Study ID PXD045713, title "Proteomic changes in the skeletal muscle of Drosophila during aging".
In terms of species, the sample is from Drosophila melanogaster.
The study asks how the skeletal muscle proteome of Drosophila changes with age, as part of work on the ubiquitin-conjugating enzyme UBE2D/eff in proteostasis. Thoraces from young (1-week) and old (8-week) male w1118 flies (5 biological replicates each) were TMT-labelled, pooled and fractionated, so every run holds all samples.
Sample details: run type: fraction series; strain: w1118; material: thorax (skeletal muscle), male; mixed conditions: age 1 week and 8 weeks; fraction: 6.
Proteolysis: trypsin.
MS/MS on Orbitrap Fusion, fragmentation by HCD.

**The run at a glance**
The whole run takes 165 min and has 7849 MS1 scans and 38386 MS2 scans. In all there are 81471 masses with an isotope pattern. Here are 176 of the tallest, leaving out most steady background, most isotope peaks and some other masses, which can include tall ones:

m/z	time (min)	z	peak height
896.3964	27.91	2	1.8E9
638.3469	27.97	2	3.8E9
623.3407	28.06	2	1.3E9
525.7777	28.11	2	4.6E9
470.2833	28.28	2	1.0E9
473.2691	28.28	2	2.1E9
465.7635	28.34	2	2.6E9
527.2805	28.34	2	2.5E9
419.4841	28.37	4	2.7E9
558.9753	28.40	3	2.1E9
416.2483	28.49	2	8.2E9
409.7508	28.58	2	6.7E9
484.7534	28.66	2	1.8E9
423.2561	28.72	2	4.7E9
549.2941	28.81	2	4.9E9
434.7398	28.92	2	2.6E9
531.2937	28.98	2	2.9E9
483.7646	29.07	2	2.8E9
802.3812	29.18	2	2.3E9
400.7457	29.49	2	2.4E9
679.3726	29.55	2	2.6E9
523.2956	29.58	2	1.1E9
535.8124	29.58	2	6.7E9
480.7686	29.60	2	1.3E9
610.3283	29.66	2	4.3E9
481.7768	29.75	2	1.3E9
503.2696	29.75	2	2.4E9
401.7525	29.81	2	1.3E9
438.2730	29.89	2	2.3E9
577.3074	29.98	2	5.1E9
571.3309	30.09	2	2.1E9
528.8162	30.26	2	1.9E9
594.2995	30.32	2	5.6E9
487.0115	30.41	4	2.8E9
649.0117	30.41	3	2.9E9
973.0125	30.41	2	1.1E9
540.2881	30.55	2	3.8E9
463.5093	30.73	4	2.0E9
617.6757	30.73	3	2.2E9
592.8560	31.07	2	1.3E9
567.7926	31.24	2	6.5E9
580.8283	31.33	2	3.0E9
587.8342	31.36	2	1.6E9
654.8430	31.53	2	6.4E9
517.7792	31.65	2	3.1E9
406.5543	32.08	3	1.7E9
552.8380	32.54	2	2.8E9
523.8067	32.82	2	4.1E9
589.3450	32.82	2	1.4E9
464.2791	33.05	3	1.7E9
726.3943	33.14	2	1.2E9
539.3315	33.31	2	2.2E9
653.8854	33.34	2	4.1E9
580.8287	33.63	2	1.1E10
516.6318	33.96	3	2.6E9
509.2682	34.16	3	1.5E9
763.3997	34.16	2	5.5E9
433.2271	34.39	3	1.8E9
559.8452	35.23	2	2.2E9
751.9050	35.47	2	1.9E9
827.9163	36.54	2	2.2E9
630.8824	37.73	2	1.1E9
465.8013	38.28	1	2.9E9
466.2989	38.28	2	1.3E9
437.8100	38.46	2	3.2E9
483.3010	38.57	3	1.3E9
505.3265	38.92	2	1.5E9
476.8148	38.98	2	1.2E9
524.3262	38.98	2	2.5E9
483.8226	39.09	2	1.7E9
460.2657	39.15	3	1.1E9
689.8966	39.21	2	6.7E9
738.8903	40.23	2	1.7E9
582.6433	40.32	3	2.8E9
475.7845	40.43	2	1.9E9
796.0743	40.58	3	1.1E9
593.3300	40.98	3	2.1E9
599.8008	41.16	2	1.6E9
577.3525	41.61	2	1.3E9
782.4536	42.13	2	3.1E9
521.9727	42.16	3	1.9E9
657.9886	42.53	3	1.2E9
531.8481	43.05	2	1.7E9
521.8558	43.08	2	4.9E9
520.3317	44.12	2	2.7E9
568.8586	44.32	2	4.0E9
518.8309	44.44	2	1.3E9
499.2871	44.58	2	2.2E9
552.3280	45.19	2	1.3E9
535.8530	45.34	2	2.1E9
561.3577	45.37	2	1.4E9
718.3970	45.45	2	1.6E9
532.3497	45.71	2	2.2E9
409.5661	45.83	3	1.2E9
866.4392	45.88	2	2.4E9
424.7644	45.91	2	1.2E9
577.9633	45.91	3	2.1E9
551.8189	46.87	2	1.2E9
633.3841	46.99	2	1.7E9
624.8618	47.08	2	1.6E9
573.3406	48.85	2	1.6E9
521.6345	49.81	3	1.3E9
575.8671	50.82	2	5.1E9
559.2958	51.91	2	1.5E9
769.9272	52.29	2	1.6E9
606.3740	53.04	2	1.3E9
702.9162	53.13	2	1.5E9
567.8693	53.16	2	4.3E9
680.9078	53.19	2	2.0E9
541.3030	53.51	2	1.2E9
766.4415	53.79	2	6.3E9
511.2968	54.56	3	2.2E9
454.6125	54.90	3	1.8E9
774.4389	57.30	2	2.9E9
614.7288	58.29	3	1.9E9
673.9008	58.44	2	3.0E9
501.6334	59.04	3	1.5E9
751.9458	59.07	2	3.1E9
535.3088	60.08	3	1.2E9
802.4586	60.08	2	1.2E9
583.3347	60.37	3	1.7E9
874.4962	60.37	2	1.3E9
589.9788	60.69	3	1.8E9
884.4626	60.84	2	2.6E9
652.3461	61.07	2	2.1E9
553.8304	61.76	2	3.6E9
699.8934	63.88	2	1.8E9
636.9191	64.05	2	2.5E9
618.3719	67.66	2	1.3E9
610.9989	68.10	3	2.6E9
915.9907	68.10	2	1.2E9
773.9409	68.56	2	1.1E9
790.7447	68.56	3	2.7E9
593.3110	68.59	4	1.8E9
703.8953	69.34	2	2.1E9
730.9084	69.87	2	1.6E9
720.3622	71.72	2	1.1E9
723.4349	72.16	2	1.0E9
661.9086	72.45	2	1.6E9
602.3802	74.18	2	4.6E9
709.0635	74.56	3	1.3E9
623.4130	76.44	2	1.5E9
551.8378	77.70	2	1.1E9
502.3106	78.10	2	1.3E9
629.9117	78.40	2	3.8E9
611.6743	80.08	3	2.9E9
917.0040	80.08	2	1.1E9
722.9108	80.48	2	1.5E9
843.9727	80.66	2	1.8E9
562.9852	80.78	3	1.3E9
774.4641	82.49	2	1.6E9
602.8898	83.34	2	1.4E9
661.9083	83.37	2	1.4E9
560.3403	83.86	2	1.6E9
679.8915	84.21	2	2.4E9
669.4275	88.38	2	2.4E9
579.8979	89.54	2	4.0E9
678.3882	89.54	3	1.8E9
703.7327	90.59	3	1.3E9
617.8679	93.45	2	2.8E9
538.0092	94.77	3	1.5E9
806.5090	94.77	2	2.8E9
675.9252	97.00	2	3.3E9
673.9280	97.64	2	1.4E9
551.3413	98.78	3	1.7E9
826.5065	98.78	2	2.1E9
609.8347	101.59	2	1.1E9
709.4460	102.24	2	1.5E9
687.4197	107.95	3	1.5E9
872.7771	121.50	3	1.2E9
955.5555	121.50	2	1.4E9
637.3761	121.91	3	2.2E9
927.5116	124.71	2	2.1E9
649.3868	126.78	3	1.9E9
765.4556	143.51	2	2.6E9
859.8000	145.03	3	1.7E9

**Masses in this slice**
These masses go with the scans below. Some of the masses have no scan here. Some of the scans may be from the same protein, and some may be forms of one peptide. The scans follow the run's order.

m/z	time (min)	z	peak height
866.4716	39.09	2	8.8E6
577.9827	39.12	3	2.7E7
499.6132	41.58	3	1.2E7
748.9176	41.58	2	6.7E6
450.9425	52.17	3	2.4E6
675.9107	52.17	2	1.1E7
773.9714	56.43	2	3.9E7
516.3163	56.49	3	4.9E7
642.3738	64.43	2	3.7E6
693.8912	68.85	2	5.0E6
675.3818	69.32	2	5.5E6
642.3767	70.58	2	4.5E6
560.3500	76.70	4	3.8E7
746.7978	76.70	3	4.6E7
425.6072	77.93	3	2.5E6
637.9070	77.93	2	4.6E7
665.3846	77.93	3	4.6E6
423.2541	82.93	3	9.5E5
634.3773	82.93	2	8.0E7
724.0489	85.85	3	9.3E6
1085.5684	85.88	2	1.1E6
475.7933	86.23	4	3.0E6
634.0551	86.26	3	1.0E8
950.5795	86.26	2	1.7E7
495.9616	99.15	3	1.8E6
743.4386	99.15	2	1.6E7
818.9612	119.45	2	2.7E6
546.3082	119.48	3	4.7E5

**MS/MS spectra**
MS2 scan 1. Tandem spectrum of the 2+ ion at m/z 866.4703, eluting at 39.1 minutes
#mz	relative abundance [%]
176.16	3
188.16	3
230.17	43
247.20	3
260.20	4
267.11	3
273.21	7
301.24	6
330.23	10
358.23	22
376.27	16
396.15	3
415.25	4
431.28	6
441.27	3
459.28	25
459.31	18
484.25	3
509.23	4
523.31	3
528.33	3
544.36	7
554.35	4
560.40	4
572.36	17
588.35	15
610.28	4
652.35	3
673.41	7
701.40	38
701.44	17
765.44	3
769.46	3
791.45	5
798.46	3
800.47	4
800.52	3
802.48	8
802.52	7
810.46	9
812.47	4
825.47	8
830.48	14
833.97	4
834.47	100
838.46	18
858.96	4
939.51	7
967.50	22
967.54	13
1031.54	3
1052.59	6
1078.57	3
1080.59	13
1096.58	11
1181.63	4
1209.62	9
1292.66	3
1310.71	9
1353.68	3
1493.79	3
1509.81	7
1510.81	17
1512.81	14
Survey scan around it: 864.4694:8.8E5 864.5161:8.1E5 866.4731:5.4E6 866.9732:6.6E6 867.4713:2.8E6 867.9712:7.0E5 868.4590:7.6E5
Peptide call: (tmt)-QTIEHEIEM(ox)K(tmt)
Probability: 99%
Source protein: ATPase family AAA domain-containing protein 3A homolog (bor, Q9VEX6)
Peak annotations:
ion	m/z
tag ion	230.17
a1	330.23
b1	358.23
y1	376.27
internal-EHE	396.15
a2	431.28
b2-18	441.27
b2	459.28
y2-64	459.31
b6^2	484.25
internal-IEHE	509.23
y2	523.31
a3	544.36
b3-18	554.35
b3	572.36
y3-64	588.35
y3	652.35
a4	673.41
b4	701.40
y4-64	701.44
y4	765.44
a5	810.46
y5-64	830.48
prec-64^2	834.47
b5	838.46
a6	939.51
b6	967.50
y6-64	967.54
y6	1031.54
a7	1052.59
b7	1080.59
y7-64	1096.58
a8	1181.63
b8	1209.62
b9-64	1292.66
y9-64	1310.71

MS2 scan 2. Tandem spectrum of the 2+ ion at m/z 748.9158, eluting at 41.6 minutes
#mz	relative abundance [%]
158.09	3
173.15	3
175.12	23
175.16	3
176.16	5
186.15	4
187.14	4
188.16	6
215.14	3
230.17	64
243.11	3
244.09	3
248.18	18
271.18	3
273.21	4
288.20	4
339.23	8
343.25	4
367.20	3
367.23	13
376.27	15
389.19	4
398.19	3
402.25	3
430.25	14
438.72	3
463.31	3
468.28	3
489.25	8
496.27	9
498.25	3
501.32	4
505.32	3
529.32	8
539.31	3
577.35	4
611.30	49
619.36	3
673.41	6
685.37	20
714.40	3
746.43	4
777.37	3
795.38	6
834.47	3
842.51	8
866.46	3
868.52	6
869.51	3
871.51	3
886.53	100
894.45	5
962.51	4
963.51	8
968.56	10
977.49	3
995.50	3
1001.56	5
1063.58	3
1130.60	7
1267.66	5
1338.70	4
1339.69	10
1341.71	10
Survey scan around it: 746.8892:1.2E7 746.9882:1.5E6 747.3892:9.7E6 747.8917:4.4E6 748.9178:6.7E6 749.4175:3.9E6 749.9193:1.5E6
Peptide call: (tmt)-HEDPSVTLTIR
Probability: 99%
Source protein: Mushroom-body expressed, isoform K (mub, M9NEH9)
Peak annotations:
ion	m/z
y1-17	158.09
y1	175.12
internal-TL-28	187.14
internal-TL	215.14
tag ion	230.17
y2-17	271.18
y2	288.20
a1	339.23
b1	367.23
b5-18^2	389.19
b5^2	398.19
b6-18^2	438.72
a2	468.28
b7-18^2	489.25
b2	496.27
b7^2	498.25
b3	611.30
b5-18	777.37
b5	795.38
a6	866.46
y8-18	868.52
y8-17	869.51
y8	886.53
b6	894.45
b7-18	977.49
b7	995.50
y9	1001.56
y10	1130.60

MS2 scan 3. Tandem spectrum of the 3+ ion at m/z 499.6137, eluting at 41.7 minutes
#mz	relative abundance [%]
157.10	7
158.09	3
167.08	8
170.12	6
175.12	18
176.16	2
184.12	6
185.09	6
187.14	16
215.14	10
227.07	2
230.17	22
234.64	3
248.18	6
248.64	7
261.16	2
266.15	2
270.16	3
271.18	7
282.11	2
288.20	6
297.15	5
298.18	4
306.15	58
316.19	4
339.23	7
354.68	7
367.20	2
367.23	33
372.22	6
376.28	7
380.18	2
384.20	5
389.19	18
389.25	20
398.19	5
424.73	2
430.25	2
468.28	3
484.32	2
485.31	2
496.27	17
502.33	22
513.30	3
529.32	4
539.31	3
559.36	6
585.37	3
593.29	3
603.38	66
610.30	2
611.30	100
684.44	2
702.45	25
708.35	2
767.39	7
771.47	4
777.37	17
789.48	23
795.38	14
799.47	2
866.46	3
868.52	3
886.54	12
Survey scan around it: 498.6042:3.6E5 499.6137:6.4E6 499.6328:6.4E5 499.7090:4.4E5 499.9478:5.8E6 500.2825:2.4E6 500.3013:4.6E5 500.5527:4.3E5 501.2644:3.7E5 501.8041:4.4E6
The same neutral mass as scan 2, at another charge and at about the same time. Shared peaks include scan 2's b1, b2, b3, b5, b5^2, y1, y2 and y8.
Peptide call: (tmt)-HEDPSVTLTIR
Probability: 99%
Source protein: Mushroom-body expressed, isoform K (mub, M9NEH9)
Peak annotations:
ion	m/z
internal-PS-28	157.10
y1-17	158.09
internal-PS-18	167.08
y1	175.12
b1^2	184.12
internal-PS	185.09
internal-TL-28	187.14
internal-TL	215.14
tag ion	230.17
b2^2	248.64
y2-17	271.18
y2	288.20
b3-18^2	297.15
internal-TLT-18	298.18
b3^2	306.15
internal-TLT	316.19
a1	339.23
b4^2	354.68
b1	367.23
y3-17	372.22
b5-18^2	389.19
y3	389.25
b5^2	398.19
a2	468.28
y4-18	484.32
y4-17	485.31
b2	496.27
y4	502.33
y5-18	585.37
b3-18	593.29
y5	603.38
b3	611.30
y6-18	684.44
y6	702.45
b4	708.35
a5	767.39
y7-18	771.47
b5-18	777.37
y7	789.48
b5	795.38
y8-18	868.52
y8	886.54

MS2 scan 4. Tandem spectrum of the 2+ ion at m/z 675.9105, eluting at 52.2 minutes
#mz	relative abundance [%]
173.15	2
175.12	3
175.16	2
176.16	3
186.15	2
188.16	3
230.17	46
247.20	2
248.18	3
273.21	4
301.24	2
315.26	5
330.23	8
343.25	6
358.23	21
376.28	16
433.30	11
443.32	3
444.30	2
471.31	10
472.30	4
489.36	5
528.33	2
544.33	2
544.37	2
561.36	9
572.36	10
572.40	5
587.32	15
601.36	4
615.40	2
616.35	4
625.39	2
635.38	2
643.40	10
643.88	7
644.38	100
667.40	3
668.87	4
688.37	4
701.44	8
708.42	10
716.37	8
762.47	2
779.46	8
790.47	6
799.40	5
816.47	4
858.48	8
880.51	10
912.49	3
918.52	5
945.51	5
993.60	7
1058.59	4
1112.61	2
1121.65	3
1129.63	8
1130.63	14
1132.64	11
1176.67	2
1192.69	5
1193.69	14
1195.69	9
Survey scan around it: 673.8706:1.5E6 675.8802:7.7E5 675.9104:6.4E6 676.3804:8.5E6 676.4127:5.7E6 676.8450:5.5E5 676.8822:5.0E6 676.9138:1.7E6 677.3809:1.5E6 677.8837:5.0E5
Peptide call: (tmt)-QLTAFQGK(tmt)
Probability: 99%
Source protein: SD23213p (Fim-RD, D0IQI3)
Peak annotations:
ion	m/z
tag ion	230.17
a1	330.23
b1	358.23
y1	376.28
y2	433.30
a2	443.32
b2	471.31
y3-17	544.33
a3	544.37
y3	561.36
b3	572.36
a4	615.40
b4-18	625.39
b4	643.40
prec-17^2	667.40
y4	708.42
a5	762.47
y5	779.46
b5	790.47
y6	880.51
b6	918.52
y7	993.60

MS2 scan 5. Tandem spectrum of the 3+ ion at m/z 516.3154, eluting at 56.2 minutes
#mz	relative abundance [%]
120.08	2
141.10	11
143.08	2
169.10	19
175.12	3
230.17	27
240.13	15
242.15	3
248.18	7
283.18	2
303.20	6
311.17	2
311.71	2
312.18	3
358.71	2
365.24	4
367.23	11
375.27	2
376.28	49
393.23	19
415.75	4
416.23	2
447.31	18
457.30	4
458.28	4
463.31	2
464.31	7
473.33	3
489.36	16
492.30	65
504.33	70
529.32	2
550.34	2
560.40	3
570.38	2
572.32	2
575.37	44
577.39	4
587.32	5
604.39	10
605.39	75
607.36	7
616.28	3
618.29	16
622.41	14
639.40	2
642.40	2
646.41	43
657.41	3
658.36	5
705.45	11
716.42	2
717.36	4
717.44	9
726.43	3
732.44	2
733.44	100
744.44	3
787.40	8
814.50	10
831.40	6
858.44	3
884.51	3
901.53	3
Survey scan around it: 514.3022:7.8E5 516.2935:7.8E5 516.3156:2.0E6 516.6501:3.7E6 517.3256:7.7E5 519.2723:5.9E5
Peptide call: (tmt)-YVLQPAAAGAK(tmt)
Probability: 99%
Source protein: ATPase family AAA domain-containing protein 3A homolog (bor, Q9VEX6)
Peak annotations:
ion	m/z
internal-PA-28	141.10
internal-AA	143.08
internal-PA	169.10
tag ion	230.17
internal-PAA	240.13
internal-LQ	242.15
internal-PAAA	311.17
a1	365.24
y1	376.28
b1	393.23
y2	447.31
a2	464.31
b2	492.30
y3	504.33
y4	575.37
a3	577.39
b3	605.39
y5	646.41
a4	705.45
b4-17	716.42
y6	717.44
b4	733.44
y7	814.50
b6-17	884.51
b6	901.53

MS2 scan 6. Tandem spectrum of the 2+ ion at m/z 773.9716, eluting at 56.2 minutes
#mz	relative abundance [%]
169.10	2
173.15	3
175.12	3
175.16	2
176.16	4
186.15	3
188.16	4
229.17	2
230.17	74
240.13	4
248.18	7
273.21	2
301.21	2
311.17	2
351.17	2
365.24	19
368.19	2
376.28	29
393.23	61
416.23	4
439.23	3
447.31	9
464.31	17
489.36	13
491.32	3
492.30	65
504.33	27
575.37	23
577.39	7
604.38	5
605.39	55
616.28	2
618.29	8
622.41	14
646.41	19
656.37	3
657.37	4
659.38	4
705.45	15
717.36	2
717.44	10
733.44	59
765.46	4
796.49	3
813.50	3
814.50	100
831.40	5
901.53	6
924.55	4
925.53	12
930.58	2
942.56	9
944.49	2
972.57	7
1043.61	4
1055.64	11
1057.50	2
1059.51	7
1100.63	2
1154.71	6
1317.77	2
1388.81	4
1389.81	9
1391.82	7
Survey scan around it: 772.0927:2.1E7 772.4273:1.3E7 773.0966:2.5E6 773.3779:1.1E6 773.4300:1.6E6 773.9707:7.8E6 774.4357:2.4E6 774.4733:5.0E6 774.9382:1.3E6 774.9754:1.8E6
Same neutral mass as scan 5, at another charge and at about the same time. The peaks in common include scan 5's b6, y1, y2, y3, y4, y5, y6 and y7.
Peptide call: (tmt)-YVLQPAAAGAK(tmt)
Probability: 99%
Source protein: ATPase family AAA domain-containing protein 3A homolog (bor, Q9VEX6)
Peak annotations:
ion	m/z
internal-PA	169.10
tag ion	230.17
internal-PAA	240.13
internal-PAAA	311.17
a1	365.24
internal-QPAA	368.19
y1	376.28
b1	393.23
internal-PAAAGA	439.23
y2	447.31
a2	464.31
b2	492.30
y3	504.33
y4	575.37
a3	577.39
b3	605.39
y5	646.41
a4	705.45
y6	717.44
b4	733.44
prec-17^2	765.46
y7	814.50
b6	901.53
y8-17	925.53
y8	942.56
b7	972.57
b8	1043.61
y9	1055.64
b9	1100.63
y10	1154.71
Probably co-isolated: (tmt)-ADSDVNIDLK(tmt) [z=2] - b2 416.23, y2 489.36, y3 604.38, b4 618.29, b5 717.36, b6 831.40, y6 930.58, b7 944.49, b8 1059.51

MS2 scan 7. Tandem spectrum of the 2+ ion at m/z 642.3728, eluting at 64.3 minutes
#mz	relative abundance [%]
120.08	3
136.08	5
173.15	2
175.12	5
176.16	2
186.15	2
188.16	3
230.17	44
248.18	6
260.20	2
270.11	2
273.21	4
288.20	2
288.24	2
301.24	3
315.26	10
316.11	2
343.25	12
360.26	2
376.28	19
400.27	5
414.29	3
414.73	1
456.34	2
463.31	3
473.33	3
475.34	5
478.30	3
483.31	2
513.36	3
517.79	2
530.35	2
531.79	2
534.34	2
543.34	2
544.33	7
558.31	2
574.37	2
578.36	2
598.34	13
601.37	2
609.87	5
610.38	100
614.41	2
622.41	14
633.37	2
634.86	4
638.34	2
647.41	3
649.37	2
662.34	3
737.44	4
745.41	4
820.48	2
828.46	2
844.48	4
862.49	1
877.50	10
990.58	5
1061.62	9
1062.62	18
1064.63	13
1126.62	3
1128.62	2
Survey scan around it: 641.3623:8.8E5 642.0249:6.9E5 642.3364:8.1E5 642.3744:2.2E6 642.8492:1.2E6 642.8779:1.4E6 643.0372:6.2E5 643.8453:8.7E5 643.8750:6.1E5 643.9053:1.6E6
Peptide call: (tmt)-LGM(ox)DFVK(tmt)
Probability: 99%
Source protein: CG16985 protein (BcDNA:RE30174, Q9VZZ6)
Peak annotations:
ion	m/z
immonium F	120.08
tag ion	230.17
a1	315.26
b1	343.25
y1	376.28
b2	400.27
y2	475.34
b3-64	483.31
b4-64	598.34
prec-64^2	610.38
y3	622.41
prec-18^2	633.37
b4	662.34
y4	737.44
b5-64	745.41
y5-64	820.48
b6-64	844.48
y6-64	877.50

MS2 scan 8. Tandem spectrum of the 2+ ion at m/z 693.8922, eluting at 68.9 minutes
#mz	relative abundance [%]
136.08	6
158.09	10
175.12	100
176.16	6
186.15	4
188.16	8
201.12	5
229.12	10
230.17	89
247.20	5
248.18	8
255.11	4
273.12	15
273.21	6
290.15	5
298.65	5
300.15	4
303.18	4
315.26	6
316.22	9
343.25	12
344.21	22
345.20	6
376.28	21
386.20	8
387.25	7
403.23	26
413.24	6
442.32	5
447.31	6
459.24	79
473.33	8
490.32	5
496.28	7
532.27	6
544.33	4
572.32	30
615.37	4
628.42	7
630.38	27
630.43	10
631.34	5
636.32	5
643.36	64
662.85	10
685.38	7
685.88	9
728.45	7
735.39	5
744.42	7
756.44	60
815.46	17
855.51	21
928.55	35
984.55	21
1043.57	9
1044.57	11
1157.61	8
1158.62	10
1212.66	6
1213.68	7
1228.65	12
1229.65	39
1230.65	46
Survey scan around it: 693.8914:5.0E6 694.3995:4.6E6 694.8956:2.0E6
Peptide call: (tmt)-NDIALVELDR
Probability: 99%
Source protein: GH06673p (c-SP48, Q9W1X6)
Peak annotations:
ion	m/z
y1-17	158.09
y1	175.12
internal-DI-28	201.12
internal-DI	229.12
tag ion	230.17
y2-17	273.12
y2	290.15
internal-DIA	300.15
a1	316.22
b1	344.21
y3-17	386.20
y3	403.23
internal-DIAL	413.24
b2	459.24
y4	532.27
a3	544.33
b3	572.32
a4	615.37
y5	631.34
b4	643.36
prec-17^2	685.38
prec-17^2 iso1	685.88
a5	728.45
y6	744.42
b5	756.44
y7	815.46
b6	855.51
y8	928.55
b7	984.55
y9	1043.57
y9 iso1	1044.57
b9	1212.66

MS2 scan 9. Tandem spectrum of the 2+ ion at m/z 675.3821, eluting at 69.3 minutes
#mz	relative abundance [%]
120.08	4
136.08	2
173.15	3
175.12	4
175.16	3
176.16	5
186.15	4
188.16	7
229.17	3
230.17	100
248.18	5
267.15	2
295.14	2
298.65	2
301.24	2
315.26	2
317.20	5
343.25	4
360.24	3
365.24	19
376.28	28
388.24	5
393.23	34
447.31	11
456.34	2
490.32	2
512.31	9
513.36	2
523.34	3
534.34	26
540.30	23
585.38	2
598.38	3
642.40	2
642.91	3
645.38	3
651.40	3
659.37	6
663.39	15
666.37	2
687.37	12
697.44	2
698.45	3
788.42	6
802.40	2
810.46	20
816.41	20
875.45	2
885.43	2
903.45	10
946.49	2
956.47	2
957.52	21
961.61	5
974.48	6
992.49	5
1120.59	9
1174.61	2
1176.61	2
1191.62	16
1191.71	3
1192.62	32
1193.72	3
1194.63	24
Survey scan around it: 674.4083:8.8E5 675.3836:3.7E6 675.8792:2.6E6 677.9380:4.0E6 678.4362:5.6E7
Peptide call: (tmt)-YFFESAK(tmt)
Probability: 99%
Source protein: Uncharacterized protein, isoform E (CG31149, A0A0B4K760)
Peak annotations:
ion	m/z
immonium F	120.08
immonium Y	136.08
tag ion	230.17
internal-FF-28	267.15
internal-FF	295.14
a1	365.24
y1	376.28
b1	393.23
y2	447.31
a2	512.31
y3	534.34
b2	540.30
y4-18	645.38
a3	659.37
y4	663.39
prec-18^2	666.37
b3	687.37
a4	788.42
y5	810.46
b4	816.41
a5	875.45
b5-18	885.43
b5	903.45
a6	946.49
b6-18	956.47
y6	957.52
b6	974.48

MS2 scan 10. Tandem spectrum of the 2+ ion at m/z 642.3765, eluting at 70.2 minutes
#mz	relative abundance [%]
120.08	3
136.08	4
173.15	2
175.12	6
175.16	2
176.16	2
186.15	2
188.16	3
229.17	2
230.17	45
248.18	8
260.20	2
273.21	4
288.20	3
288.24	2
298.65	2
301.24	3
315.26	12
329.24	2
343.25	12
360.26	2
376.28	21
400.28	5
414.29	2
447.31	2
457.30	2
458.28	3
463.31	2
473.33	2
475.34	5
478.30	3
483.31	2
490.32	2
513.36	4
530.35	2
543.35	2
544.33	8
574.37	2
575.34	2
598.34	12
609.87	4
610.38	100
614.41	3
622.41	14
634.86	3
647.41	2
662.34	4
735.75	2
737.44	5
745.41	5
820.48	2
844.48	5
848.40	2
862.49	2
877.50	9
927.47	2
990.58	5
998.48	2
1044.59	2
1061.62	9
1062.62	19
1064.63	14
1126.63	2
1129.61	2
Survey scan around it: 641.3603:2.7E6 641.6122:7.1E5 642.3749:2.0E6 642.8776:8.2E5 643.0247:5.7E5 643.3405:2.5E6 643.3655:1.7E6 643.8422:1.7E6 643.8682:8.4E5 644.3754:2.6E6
The same precursor as scan 7, but 6 min later. Recurring here: that scan's b1, b2, b4, y1, y2, y3 and y4.
Peptide call: (tmt)-LGM(ox)DFVK(tmt)
Probability: 99%
Source protein: CG16985 protein (BcDNA:RE30174, Q9VZZ6)
Peak annotations:
ion	m/z
immonium F	120.08
tag ion	230.17
a1	315.26
b1	343.25
y1	376.28
b2	400.28
y2	475.34
b3-64	483.31
b4-64	598.34
prec-64^2	610.38
y3	622.41
b4	662.34
y4	737.44
b5-64	745.41
y5-64	820.48
b6-64	844.48
y6-64	877.50

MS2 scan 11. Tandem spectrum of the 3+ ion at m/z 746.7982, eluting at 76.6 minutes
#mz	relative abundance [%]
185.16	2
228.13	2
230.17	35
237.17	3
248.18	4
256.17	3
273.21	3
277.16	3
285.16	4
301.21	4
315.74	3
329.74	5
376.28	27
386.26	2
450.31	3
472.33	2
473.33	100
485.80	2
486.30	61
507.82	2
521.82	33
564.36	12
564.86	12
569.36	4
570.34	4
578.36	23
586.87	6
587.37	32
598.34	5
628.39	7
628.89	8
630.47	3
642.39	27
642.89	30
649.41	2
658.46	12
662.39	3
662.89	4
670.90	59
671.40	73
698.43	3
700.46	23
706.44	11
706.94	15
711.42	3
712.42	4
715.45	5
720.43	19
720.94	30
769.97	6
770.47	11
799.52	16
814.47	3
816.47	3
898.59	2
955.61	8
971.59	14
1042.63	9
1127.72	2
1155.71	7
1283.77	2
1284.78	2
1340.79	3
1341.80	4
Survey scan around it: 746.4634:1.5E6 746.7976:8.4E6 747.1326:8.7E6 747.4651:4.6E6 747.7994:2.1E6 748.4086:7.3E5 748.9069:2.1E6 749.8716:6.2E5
Peptide call: (tmt)-AK(tmt)PTDALQGVVLNPK(tmt)
Probability: 99%
Source protein: ATPase family AAA domain-containing protein 3A homolog (bor, Q9VEX6)
Peak annotations:
ion	m/z
internal-LN	228.13
tag ion	230.17
y2^2	237.17
internal-GVV	256.17
a1	273.21
internal-QGV	285.16
b1	301.21
b2^2	329.74
y1	376.28
y2	473.33
b5^2	486.30
b6^2	521.82
b7-18^2	569.36
y3-17	570.34
b7^2	578.36
y3	587.37
a2	630.47
b8^2	642.39
b8^2 iso1	642.89
b2	658.46
b9-17^2	662.39
b9-17^2 iso1	662.89
b9^2	670.90
b9^2 iso1	671.40
y4	700.46
b10-18^2	711.42
b10^2	720.43
b10^2 iso1	720.94
b11^2	769.97
b11^2 iso1	770.47
y5	799.52
y6	898.59
y7	955.61
b5	971.59
b6	1042.63
a7	1127.72
b7	1155.71
b8	1283.77
b8 iso1	1284.78
b9	1340.79
b9 iso1	1341.80

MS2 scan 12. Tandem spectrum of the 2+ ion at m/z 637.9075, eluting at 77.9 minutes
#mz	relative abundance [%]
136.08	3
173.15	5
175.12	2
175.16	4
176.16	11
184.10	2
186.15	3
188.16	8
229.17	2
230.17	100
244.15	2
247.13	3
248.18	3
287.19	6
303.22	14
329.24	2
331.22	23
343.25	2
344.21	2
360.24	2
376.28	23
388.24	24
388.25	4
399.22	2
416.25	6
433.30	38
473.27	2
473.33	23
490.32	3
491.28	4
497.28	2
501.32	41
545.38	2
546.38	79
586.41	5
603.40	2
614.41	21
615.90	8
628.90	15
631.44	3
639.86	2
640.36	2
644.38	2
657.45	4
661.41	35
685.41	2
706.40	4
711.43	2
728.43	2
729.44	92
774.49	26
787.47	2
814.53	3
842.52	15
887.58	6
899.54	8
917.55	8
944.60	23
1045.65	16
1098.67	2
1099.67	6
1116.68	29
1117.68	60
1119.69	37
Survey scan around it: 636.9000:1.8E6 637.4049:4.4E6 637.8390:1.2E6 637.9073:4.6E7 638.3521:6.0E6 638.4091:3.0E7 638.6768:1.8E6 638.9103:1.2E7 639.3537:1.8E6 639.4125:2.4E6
Peptide call: (tmt)-TGLLDLGK(tmt)
Probability: 99%
Source protein: Bifunctional purine biosynthesis protein ATIC (BEST:GH11240, Q9VC18)
Peak annotations:
ion	m/z
tag ion	230.17
a1	303.22
b1	331.22
a2	360.24
y1	376.28
b2	388.24
internal-GLLD	399.22
y2	433.30
a3	473.33
b3	501.32
y3	546.38
a4	586.41
b4	614.41
prec-18^2	628.90
y4-17	644.38
y4	661.41
b5-18	711.43
b5	729.44
y5	774.49
a6	814.53
b6	842.52
y6	887.58
b7	899.54
y7	944.60

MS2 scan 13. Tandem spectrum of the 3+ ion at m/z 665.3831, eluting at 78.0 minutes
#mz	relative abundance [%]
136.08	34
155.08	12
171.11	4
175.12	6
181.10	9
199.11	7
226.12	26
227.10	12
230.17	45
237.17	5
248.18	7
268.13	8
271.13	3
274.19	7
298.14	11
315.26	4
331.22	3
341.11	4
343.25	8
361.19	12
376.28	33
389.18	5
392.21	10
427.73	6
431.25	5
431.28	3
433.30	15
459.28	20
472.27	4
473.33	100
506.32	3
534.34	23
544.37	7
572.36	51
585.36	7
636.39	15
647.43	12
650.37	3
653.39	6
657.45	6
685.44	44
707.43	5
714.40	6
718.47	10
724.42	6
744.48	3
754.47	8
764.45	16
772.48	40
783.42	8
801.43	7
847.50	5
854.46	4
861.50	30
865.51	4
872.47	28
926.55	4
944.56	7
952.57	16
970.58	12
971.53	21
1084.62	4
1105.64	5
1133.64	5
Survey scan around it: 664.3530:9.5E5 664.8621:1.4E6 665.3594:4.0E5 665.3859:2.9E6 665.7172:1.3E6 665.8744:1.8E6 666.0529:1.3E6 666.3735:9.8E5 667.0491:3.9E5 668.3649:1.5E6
Peptide call: (tmt)-TGALISPTYPGAYPK(tmt)
Probability: 99%
Source protein: Uncharacterized protein, isoform E (CG31149, A0A0B4K760)
Peak annotations:
ion	m/z
immonium Y	136.08
internal-PG	155.08
internal-PT-28	171.11
internal-PT-18	181.10
internal-PT	199.11
internal-PGA	226.12
tag ion	230.17
y2^2	237.17
b1	331.22
y1	376.28
internal-YPGA	389.18
y6^2	431.25
a3	431.28
b3	459.28
y2	473.33
a4	544.37
b4	572.36
y3	636.39
a5	657.45
b5	685.44
y4	707.43
a6	744.48
b6-18	754.47
y5	764.45
b6	772.48
y6	861.50
b8-18	952.57
b8	970.58
a9	1105.64
b9	1133.64

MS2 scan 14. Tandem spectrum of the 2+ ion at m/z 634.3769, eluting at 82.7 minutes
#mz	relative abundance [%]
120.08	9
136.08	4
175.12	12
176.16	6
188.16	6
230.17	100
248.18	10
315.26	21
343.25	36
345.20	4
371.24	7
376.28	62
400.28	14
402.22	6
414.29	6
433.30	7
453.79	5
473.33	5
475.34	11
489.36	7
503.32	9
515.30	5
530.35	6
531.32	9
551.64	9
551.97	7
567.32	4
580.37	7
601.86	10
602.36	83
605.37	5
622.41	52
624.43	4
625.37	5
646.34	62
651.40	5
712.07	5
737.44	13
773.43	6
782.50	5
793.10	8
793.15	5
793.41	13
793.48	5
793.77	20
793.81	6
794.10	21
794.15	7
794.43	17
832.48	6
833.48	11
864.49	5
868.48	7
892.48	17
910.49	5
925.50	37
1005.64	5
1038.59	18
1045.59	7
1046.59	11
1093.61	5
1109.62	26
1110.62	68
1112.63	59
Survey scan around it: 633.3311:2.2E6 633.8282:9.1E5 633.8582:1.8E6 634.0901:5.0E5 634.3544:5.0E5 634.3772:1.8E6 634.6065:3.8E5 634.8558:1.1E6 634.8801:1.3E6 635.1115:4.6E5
Relative to scan 7, the neutral mass is about 15.99 Da lighter. The peaks in common include scan 7's b1, b2, y1, y2, y3 and y4. Moved by the same mass: that scan's b4 to 646.34.
Peptide call: (tmt)-LGMDFVK(tmt)
Probability: 99%
Source protein: CG16985 protein (BcDNA:RE30174, Q9VZZ6)
Peak annotations:
ion	m/z
immonium F	120.08
tag ion	230.17
a1	315.26
b1	343.25
y1	376.28
b2	400.28
y2	475.34
a3	503.32
b3	531.32
y3	622.41
prec-18^2	625.37
b4	646.34
y4	737.44
b5	793.41
a6	864.49
y5	868.48
b6	892.48
y6	925.50

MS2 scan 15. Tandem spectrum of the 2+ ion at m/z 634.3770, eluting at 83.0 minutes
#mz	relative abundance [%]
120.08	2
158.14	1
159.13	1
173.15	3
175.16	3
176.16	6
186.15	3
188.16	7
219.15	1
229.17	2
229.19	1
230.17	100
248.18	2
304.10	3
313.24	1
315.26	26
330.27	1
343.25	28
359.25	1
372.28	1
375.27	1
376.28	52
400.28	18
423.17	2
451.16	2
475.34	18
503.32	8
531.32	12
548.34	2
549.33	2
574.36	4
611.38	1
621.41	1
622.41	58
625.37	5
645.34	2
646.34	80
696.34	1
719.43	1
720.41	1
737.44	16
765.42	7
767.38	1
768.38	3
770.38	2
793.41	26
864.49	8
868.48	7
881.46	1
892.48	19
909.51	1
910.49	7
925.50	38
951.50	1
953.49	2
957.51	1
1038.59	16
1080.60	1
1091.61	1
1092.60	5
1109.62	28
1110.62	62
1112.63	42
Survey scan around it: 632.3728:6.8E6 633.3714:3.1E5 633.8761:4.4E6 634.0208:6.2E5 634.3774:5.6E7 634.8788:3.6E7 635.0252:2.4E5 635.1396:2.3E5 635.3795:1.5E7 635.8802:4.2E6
Same precursor as scan 14 and at about the same time. The peaks in common include scan 14's b5, b6, y1, y2, y3, y4, y5 and y6.
Peptide call: (tmt)-LGMDFVK(tmt)
Probability: 99%
Source protein: CG16985 protein (BcDNA:RE30174, Q9VZZ6)
Peak annotations:
ion	m/z
immonium F	120.08
tag ion	230.17
internal-GMD	304.10
a1	315.26
b1	343.25
y1-17	359.25
a2	372.28
y1	376.28
b2	400.28
internal-GMDF	451.16
y2	475.34
a3	503.32
b3	531.32
y3	622.41
prec-18^2	625.37
b4	646.34
y4-18	719.43
y4-17	720.41
y4	737.44
a5	765.42
b5	793.41
a6	864.49
y5	868.48
b6	892.48
y6	925.50

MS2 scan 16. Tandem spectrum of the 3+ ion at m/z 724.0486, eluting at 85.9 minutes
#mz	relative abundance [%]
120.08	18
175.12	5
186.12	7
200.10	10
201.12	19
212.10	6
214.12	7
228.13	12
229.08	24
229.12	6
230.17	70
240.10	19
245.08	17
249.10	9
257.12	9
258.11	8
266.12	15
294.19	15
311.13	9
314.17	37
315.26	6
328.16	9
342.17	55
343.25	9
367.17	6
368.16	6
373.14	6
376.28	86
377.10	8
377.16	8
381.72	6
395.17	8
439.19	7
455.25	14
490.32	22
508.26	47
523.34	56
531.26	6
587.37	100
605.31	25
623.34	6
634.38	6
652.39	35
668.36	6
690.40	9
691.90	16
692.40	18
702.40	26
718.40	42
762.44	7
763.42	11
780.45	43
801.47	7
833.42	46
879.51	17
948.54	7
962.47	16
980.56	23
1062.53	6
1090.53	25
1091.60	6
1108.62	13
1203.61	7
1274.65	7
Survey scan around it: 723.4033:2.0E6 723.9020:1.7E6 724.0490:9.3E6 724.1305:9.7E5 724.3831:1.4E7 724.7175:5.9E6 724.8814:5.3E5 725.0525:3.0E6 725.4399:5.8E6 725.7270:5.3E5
Peptide call: (ac)-ADILNVEQHQTVQEFK(tmt)
Probability: 99%
Source protein: SD23213p (Fim-RD, D0IQI3)
Peak annotations:
ion	m/z
immonium F	120.08
b2	229.08
tag ion	230.17
a3	314.17
b3	342.17
internal-HQT	367.17
y1	376.28
internal-EQH-18	377.16
y4-18^2	381.72
internal-EQH	395.17
b4	455.25
y2	523.34
y8^2	623.34
y3-18	634.38
y3	652.39
b6	668.36
y4-18	762.44
y4-17	763.42
y4	780.45
y5	879.51
y6	980.56
b9	1062.53
y7-17	1091.60
y7	1108.62

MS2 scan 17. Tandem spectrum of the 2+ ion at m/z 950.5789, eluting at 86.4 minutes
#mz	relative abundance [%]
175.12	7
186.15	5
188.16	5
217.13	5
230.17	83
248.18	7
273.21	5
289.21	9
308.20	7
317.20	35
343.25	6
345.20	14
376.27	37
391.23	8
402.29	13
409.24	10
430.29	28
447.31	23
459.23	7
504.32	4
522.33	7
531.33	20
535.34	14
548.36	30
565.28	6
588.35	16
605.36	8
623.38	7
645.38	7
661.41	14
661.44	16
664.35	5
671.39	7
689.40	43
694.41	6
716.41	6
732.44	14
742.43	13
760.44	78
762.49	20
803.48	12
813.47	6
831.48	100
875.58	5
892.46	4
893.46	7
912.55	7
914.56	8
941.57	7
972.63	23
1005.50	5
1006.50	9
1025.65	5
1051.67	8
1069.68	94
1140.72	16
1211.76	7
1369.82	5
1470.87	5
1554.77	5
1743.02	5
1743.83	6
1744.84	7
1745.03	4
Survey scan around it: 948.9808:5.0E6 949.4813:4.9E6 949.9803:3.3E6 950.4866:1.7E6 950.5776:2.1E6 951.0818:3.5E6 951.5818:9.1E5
Peptide call: (tmt)-SITGTAAPPLTLTAK(tmt)
Probability: 99%
Source protein: ATPase family AAA domain-containing protein 3A homolog (bor, Q9VEX6)
Peak annotations:
ion	m/z
tag ion	230.17
a1	289.21
internal-PPL	308.20
b1	317.20
y1	376.27
a2	402.29
internal-PPLT	409.24
b2	430.29
y2	447.31
internal-PPLTL	522.33
b3	531.33
y8^2	535.34
y3	548.36
b4	588.35
internal-PPLTLT	623.38
a5	661.41
y4	661.44
b5-18	671.39
b5	689.40
a6	732.44
b6-18	742.43
b6	760.44
y5	762.49
a7	803.48
b7-18	813.47
b7	831.48
y6	875.58
prec-18^2	941.57
y7	972.63
y8-18	1051.67
y8	1069.68
y9	1140.72
y10	1211.76
y12	1369.82
y13	1470.87

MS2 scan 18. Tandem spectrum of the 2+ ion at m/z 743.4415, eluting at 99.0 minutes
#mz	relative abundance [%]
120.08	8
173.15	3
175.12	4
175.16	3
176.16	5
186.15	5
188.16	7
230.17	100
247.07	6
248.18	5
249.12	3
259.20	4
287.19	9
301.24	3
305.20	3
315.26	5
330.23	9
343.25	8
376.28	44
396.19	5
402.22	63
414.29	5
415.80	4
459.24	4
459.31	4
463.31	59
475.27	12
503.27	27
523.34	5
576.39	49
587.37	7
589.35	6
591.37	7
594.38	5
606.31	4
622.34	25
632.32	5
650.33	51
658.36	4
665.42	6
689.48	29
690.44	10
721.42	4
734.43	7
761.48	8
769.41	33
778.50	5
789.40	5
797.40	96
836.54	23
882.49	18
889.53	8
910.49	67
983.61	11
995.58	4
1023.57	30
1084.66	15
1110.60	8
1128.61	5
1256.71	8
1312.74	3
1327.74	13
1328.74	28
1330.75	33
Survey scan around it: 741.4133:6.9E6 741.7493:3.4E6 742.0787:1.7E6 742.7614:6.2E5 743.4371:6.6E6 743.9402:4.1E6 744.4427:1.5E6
Peptide call: (tmt)-GDTFFIISK(tmt)
Probability: 99%
Source protein: cGMP-dependent protein kinase, isozyme 2 forms cD4/T1/T3A/T3B (for, Q03043)
Peak annotations:
ion	m/z
immonium F	120.08
tag ion	230.17
internal-TF	249.12
a1	259.20
b1	287.19
y1	376.28
internal-TFF	396.19
b2	402.22
y2	463.31
a3	475.27
b3	503.27
y3	576.39
a4	622.34
b4-18	632.32
b4	650.33
y4	689.48
prec-18^2	734.43
a5	769.41
b5	797.40
y5	836.54
a6	882.49
b6	910.49
y6	983.61
a7	995.58
b7	1023.57
y7	1084.66
b8	1110.60

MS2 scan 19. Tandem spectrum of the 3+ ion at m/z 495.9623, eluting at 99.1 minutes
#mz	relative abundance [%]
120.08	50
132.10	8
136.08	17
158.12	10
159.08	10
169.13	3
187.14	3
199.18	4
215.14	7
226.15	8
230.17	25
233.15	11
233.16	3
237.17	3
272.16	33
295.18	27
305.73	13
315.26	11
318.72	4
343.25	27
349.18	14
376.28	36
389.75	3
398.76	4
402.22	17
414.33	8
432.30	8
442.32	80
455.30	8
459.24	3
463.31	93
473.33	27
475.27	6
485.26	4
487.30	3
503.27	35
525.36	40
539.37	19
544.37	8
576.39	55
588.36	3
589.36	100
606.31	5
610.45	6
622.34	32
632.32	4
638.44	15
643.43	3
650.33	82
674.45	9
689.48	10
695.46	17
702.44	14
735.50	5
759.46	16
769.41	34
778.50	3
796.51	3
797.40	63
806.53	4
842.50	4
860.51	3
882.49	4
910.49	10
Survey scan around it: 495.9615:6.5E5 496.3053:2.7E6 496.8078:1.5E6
Same neutral mass as scan 18, in a different charge state and at about the same time. The peaks in common include scan 18's b3, b4, b5, b6, y1, y2, y3 and y4.
Peptide call: (tmt)-GDTFFIISK(tmt)
Probability: 99%
Source protein: cGMP-dependent protein kinase, isozyme 2 forms cD4/T1/T3A/T3B (for, Q03043)
Peak annotations:
ion	m/z
immonium F	120.08
tag ion	230.17
y1	376.28
b2	402.22
y2	463.31
a3	475.27
b3-18	485.26
b3	503.27
y3	576.39
a4	622.34
b4-18	632.32
b4	650.33
y4	689.48
a5	769.41
b5	797.40
a6	882.49
b6	910.49

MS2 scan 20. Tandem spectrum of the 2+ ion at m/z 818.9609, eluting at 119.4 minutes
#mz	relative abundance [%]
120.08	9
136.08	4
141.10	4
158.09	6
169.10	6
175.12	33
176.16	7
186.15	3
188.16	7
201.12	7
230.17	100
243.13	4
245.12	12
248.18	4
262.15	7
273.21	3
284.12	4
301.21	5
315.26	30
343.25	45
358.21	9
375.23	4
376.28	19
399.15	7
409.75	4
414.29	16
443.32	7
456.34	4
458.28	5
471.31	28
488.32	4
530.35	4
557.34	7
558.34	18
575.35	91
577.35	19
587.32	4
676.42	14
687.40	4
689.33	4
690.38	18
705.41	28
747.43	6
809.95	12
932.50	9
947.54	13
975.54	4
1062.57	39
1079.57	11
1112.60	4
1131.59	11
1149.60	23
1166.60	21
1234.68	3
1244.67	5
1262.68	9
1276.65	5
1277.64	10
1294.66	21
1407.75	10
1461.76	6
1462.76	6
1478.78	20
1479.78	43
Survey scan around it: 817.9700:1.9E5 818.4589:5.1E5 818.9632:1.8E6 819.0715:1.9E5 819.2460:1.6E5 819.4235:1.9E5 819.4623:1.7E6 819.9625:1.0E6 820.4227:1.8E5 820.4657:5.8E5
Peptide call: (tmt)-LQSFLEDSLLSR
Probability: 99%
Source protein: RE10196p (CG10747, Q8SXL1)
Peak annotations:
ion	m/z
immonium F	120.08
y1-17	158.09
y1	175.12
internal-SL	201.12
tag ion	230.17
internal-LE	243.13
y2-17	245.12
y2	262.15
a1	315.26
b1	343.25
y3-17	358.21
y3	375.23
a2	443.32
b2	471.31
y4	488.32
a3	530.35
y5-18	557.34
b3	558.34
y5	575.35
b4-18	687.40
y6	690.38
b4	705.41
prec-18^2	809.95
y8	932.50
b6	947.54
b7	1062.57
y9	1079.57
b8-18	1131.59
b8	1149.60
y10	1166.60
a9	1234.68
b9-18	1244.67
b9	1262.68
y11-18	1276.65
y11-17	1277.64
y11	1294.66

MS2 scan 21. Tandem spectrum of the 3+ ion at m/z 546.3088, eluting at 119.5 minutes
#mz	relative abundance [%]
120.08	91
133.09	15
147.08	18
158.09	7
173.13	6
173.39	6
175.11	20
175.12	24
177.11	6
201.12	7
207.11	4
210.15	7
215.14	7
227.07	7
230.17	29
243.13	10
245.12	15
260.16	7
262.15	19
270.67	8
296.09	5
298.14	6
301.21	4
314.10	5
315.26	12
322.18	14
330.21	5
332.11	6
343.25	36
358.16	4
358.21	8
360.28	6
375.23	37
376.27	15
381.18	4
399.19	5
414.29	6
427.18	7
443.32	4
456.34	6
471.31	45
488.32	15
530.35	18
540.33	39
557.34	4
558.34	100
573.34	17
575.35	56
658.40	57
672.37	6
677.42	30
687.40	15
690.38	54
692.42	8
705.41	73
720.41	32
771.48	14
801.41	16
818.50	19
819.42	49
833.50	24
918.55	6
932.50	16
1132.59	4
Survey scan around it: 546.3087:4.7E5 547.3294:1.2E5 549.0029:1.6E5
The same neutral mass as scan 20, in a different charge state and at about the same time. Shared peaks include scan 20's b4, y1, y2, y3, y4, y5, y6 and y8.
Peptide call: (tmt)-LQSFLEDSLLSR
Probability: 99%
Source protein: RE10196p (CG10747, Q8SXL1)
Peak annotations:
ion	m/z
immonium F	120.08
y1-17	158.09
internal-SL-28	173.13
y1	175.12
internal-SL	201.12
internal-LE-28	215.14
tag ion	230.17
internal-LE	243.13
y2-17	245.12
y2	262.15
internal-EDS-18	314.10
a1	315.26
internal-EDS	332.11
b1	343.25
internal-LED	358.16
y3-17	358.21
y3	375.23
a2	443.32
b2	471.31
y4	488.32
a3	530.35
b3-18	540.33
y5-18	557.34
b3	558.34
y5	575.35
y6-18	672.37
a4	677.42
b4-18	687.40
y6	690.38
b4	705.41
y7-18	801.41
b5	818.50
y7	819.42
y8	932.50

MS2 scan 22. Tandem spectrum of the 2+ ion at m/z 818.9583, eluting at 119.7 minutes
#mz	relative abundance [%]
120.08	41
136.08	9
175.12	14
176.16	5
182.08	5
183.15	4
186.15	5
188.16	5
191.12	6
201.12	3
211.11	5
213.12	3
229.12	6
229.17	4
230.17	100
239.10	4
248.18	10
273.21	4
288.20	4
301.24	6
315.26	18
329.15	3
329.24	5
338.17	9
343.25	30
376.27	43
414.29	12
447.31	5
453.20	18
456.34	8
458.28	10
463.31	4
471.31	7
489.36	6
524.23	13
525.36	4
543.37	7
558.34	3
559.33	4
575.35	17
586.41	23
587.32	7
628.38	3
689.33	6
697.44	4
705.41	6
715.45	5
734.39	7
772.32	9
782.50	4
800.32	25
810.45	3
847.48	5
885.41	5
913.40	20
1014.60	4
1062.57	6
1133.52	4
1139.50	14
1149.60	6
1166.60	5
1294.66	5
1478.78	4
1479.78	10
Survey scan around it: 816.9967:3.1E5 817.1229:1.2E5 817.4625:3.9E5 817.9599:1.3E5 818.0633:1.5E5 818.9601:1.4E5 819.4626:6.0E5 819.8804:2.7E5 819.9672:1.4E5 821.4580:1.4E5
Same neutral mass as scan 21, at another charge and at about the same time. Shared peaks include scan 21's b1, b2, b3, b4, y1 and y5.
Peptide call: (tmt)-LQSFLEDSLLSR
Probability: 99%
Source protein: RE10196p (CG10747, Q8SXL1)
Peak annotations:
ion	m/z
immonium F	120.08
y1	175.12
tag ion	230.17
a1	315.26
b1	343.25
b2	471.31
b3	558.34
y5	575.35
b4	705.41
prec-17^2	810.45
b7	1062.57
b8	1149.60
y10	1166.60
y11	1294.66

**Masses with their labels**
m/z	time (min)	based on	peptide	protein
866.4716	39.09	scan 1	(tmt)-QTIEHEIEM(ox)K(tmt)	bor
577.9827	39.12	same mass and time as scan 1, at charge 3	(tmt)-QTIEHEIEM(ox)K(tmt)	bor
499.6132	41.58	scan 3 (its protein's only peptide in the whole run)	(tmt)-HEDPSVTLTIR	mub (rests on one peptide)
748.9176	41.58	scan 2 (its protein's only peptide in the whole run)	(tmt)-HEDPSVTLTIR	mub (rests on one peptide)
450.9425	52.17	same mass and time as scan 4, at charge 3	(tmt)-QLTAFQGK(tmt)	Fim-RD
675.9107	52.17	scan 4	(tmt)-QLTAFQGK(tmt)	Fim-RD
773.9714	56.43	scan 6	(tmt)-YVLQPAAAGAK(tmt)	bor
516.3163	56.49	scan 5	(tmt)-YVLQPAAAGAK(tmt)	bor
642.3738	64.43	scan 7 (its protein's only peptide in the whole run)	(tmt)-LGM(ox)DFVK(tmt)	CG16985 protein (Q9VZZ6) (rests on one peptide)
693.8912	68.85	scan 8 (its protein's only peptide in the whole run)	(tmt)-NDIALVELDR	c-SP48 (rests on one peptide)
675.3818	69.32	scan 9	(tmt)-YFFESAK(tmt)	Uncharacterized protein, isoform E (A0A0B4K760)
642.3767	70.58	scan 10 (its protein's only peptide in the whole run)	(tmt)-LGM(ox)DFVK(tmt)	CG16985 protein (Q9VZZ6) (rests on one peptide)
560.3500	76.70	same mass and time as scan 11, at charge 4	(tmt)-AK(tmt)PTDALQGVVLNPK(tmt)	bor
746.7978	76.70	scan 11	(tmt)-AK(tmt)PTDALQGVVLNPK(tmt)	bor
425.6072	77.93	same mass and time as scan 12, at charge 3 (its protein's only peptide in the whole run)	(tmt)-TGLLDLGK(tmt)	Bifunctional purine biosynthesis protein ATIC (Q9VC18) (rests on one peptide)
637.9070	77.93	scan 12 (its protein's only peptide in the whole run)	(tmt)-TGLLDLGK(tmt)	Bifunctional purine biosynthesis protein ATIC (Q9VC18) (rests on one peptide)
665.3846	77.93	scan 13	(tmt)-TGALISPTYPGAYPK(tmt)	Uncharacterized protein, isoform E (A0A0B4K760)
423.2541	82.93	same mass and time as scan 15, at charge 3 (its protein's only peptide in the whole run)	(tmt)-LGMDFVK(tmt)	CG16985 protein (Q9VZZ6) (rests on one peptide)
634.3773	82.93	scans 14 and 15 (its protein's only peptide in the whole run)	(tmt)-LGMDFVK(tmt)	CG16985 protein (Q9VZZ6) (rests on one peptide)
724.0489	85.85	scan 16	(ac)-ADILNVEQHQTVQEFK(tmt)	Fim-RD
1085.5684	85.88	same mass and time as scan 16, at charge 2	(ac)-ADILNVEQHQTVQEFK(tmt)	Fim-RD
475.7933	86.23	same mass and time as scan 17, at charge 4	(tmt)-SITGTAAPPLTLTAK(tmt)	bor
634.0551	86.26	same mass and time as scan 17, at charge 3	(tmt)-SITGTAAPPLTLTAK(tmt)	bor
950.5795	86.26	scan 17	(tmt)-SITGTAAPPLTLTAK(tmt)	bor
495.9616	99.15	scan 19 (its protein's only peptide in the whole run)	(tmt)-GDTFFIISK(tmt)	for (rests on one peptide)
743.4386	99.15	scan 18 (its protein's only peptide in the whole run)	(tmt)-GDTFFIISK(tmt)	for (rests on one peptide)
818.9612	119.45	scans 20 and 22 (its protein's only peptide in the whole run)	(tmt)-LQSFLEDSLLSR	RE10196p (Q8SXL1) (rests on one peptide)
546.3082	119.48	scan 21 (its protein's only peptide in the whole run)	(tmt)-LQSFLEDSLLSR	RE10196p (Q8SXL1) (rests on one peptide)

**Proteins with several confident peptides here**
- Scans 1, 5, 6, 11 and 17: 4 peptides of ATPase family AAA domain-containing protein 3A homolog (bor, Q9VEX6). These scans cover residues 178-187, 315-329, 498-508 and 588-602 of its 604 residues.
- Scans 4 and 16: 2 peptides of SD23213p (Fim-RD, D0IQI3). These scans cover residues 2-17 and 67-74 of its 641 residues.
- Scans 9 and 13: 2 peptides of Uncharacterized protein, isoform E (CG31149, A0A0B4K760). These scans cover residues 434-448 and 834-840 of its 1188 residues.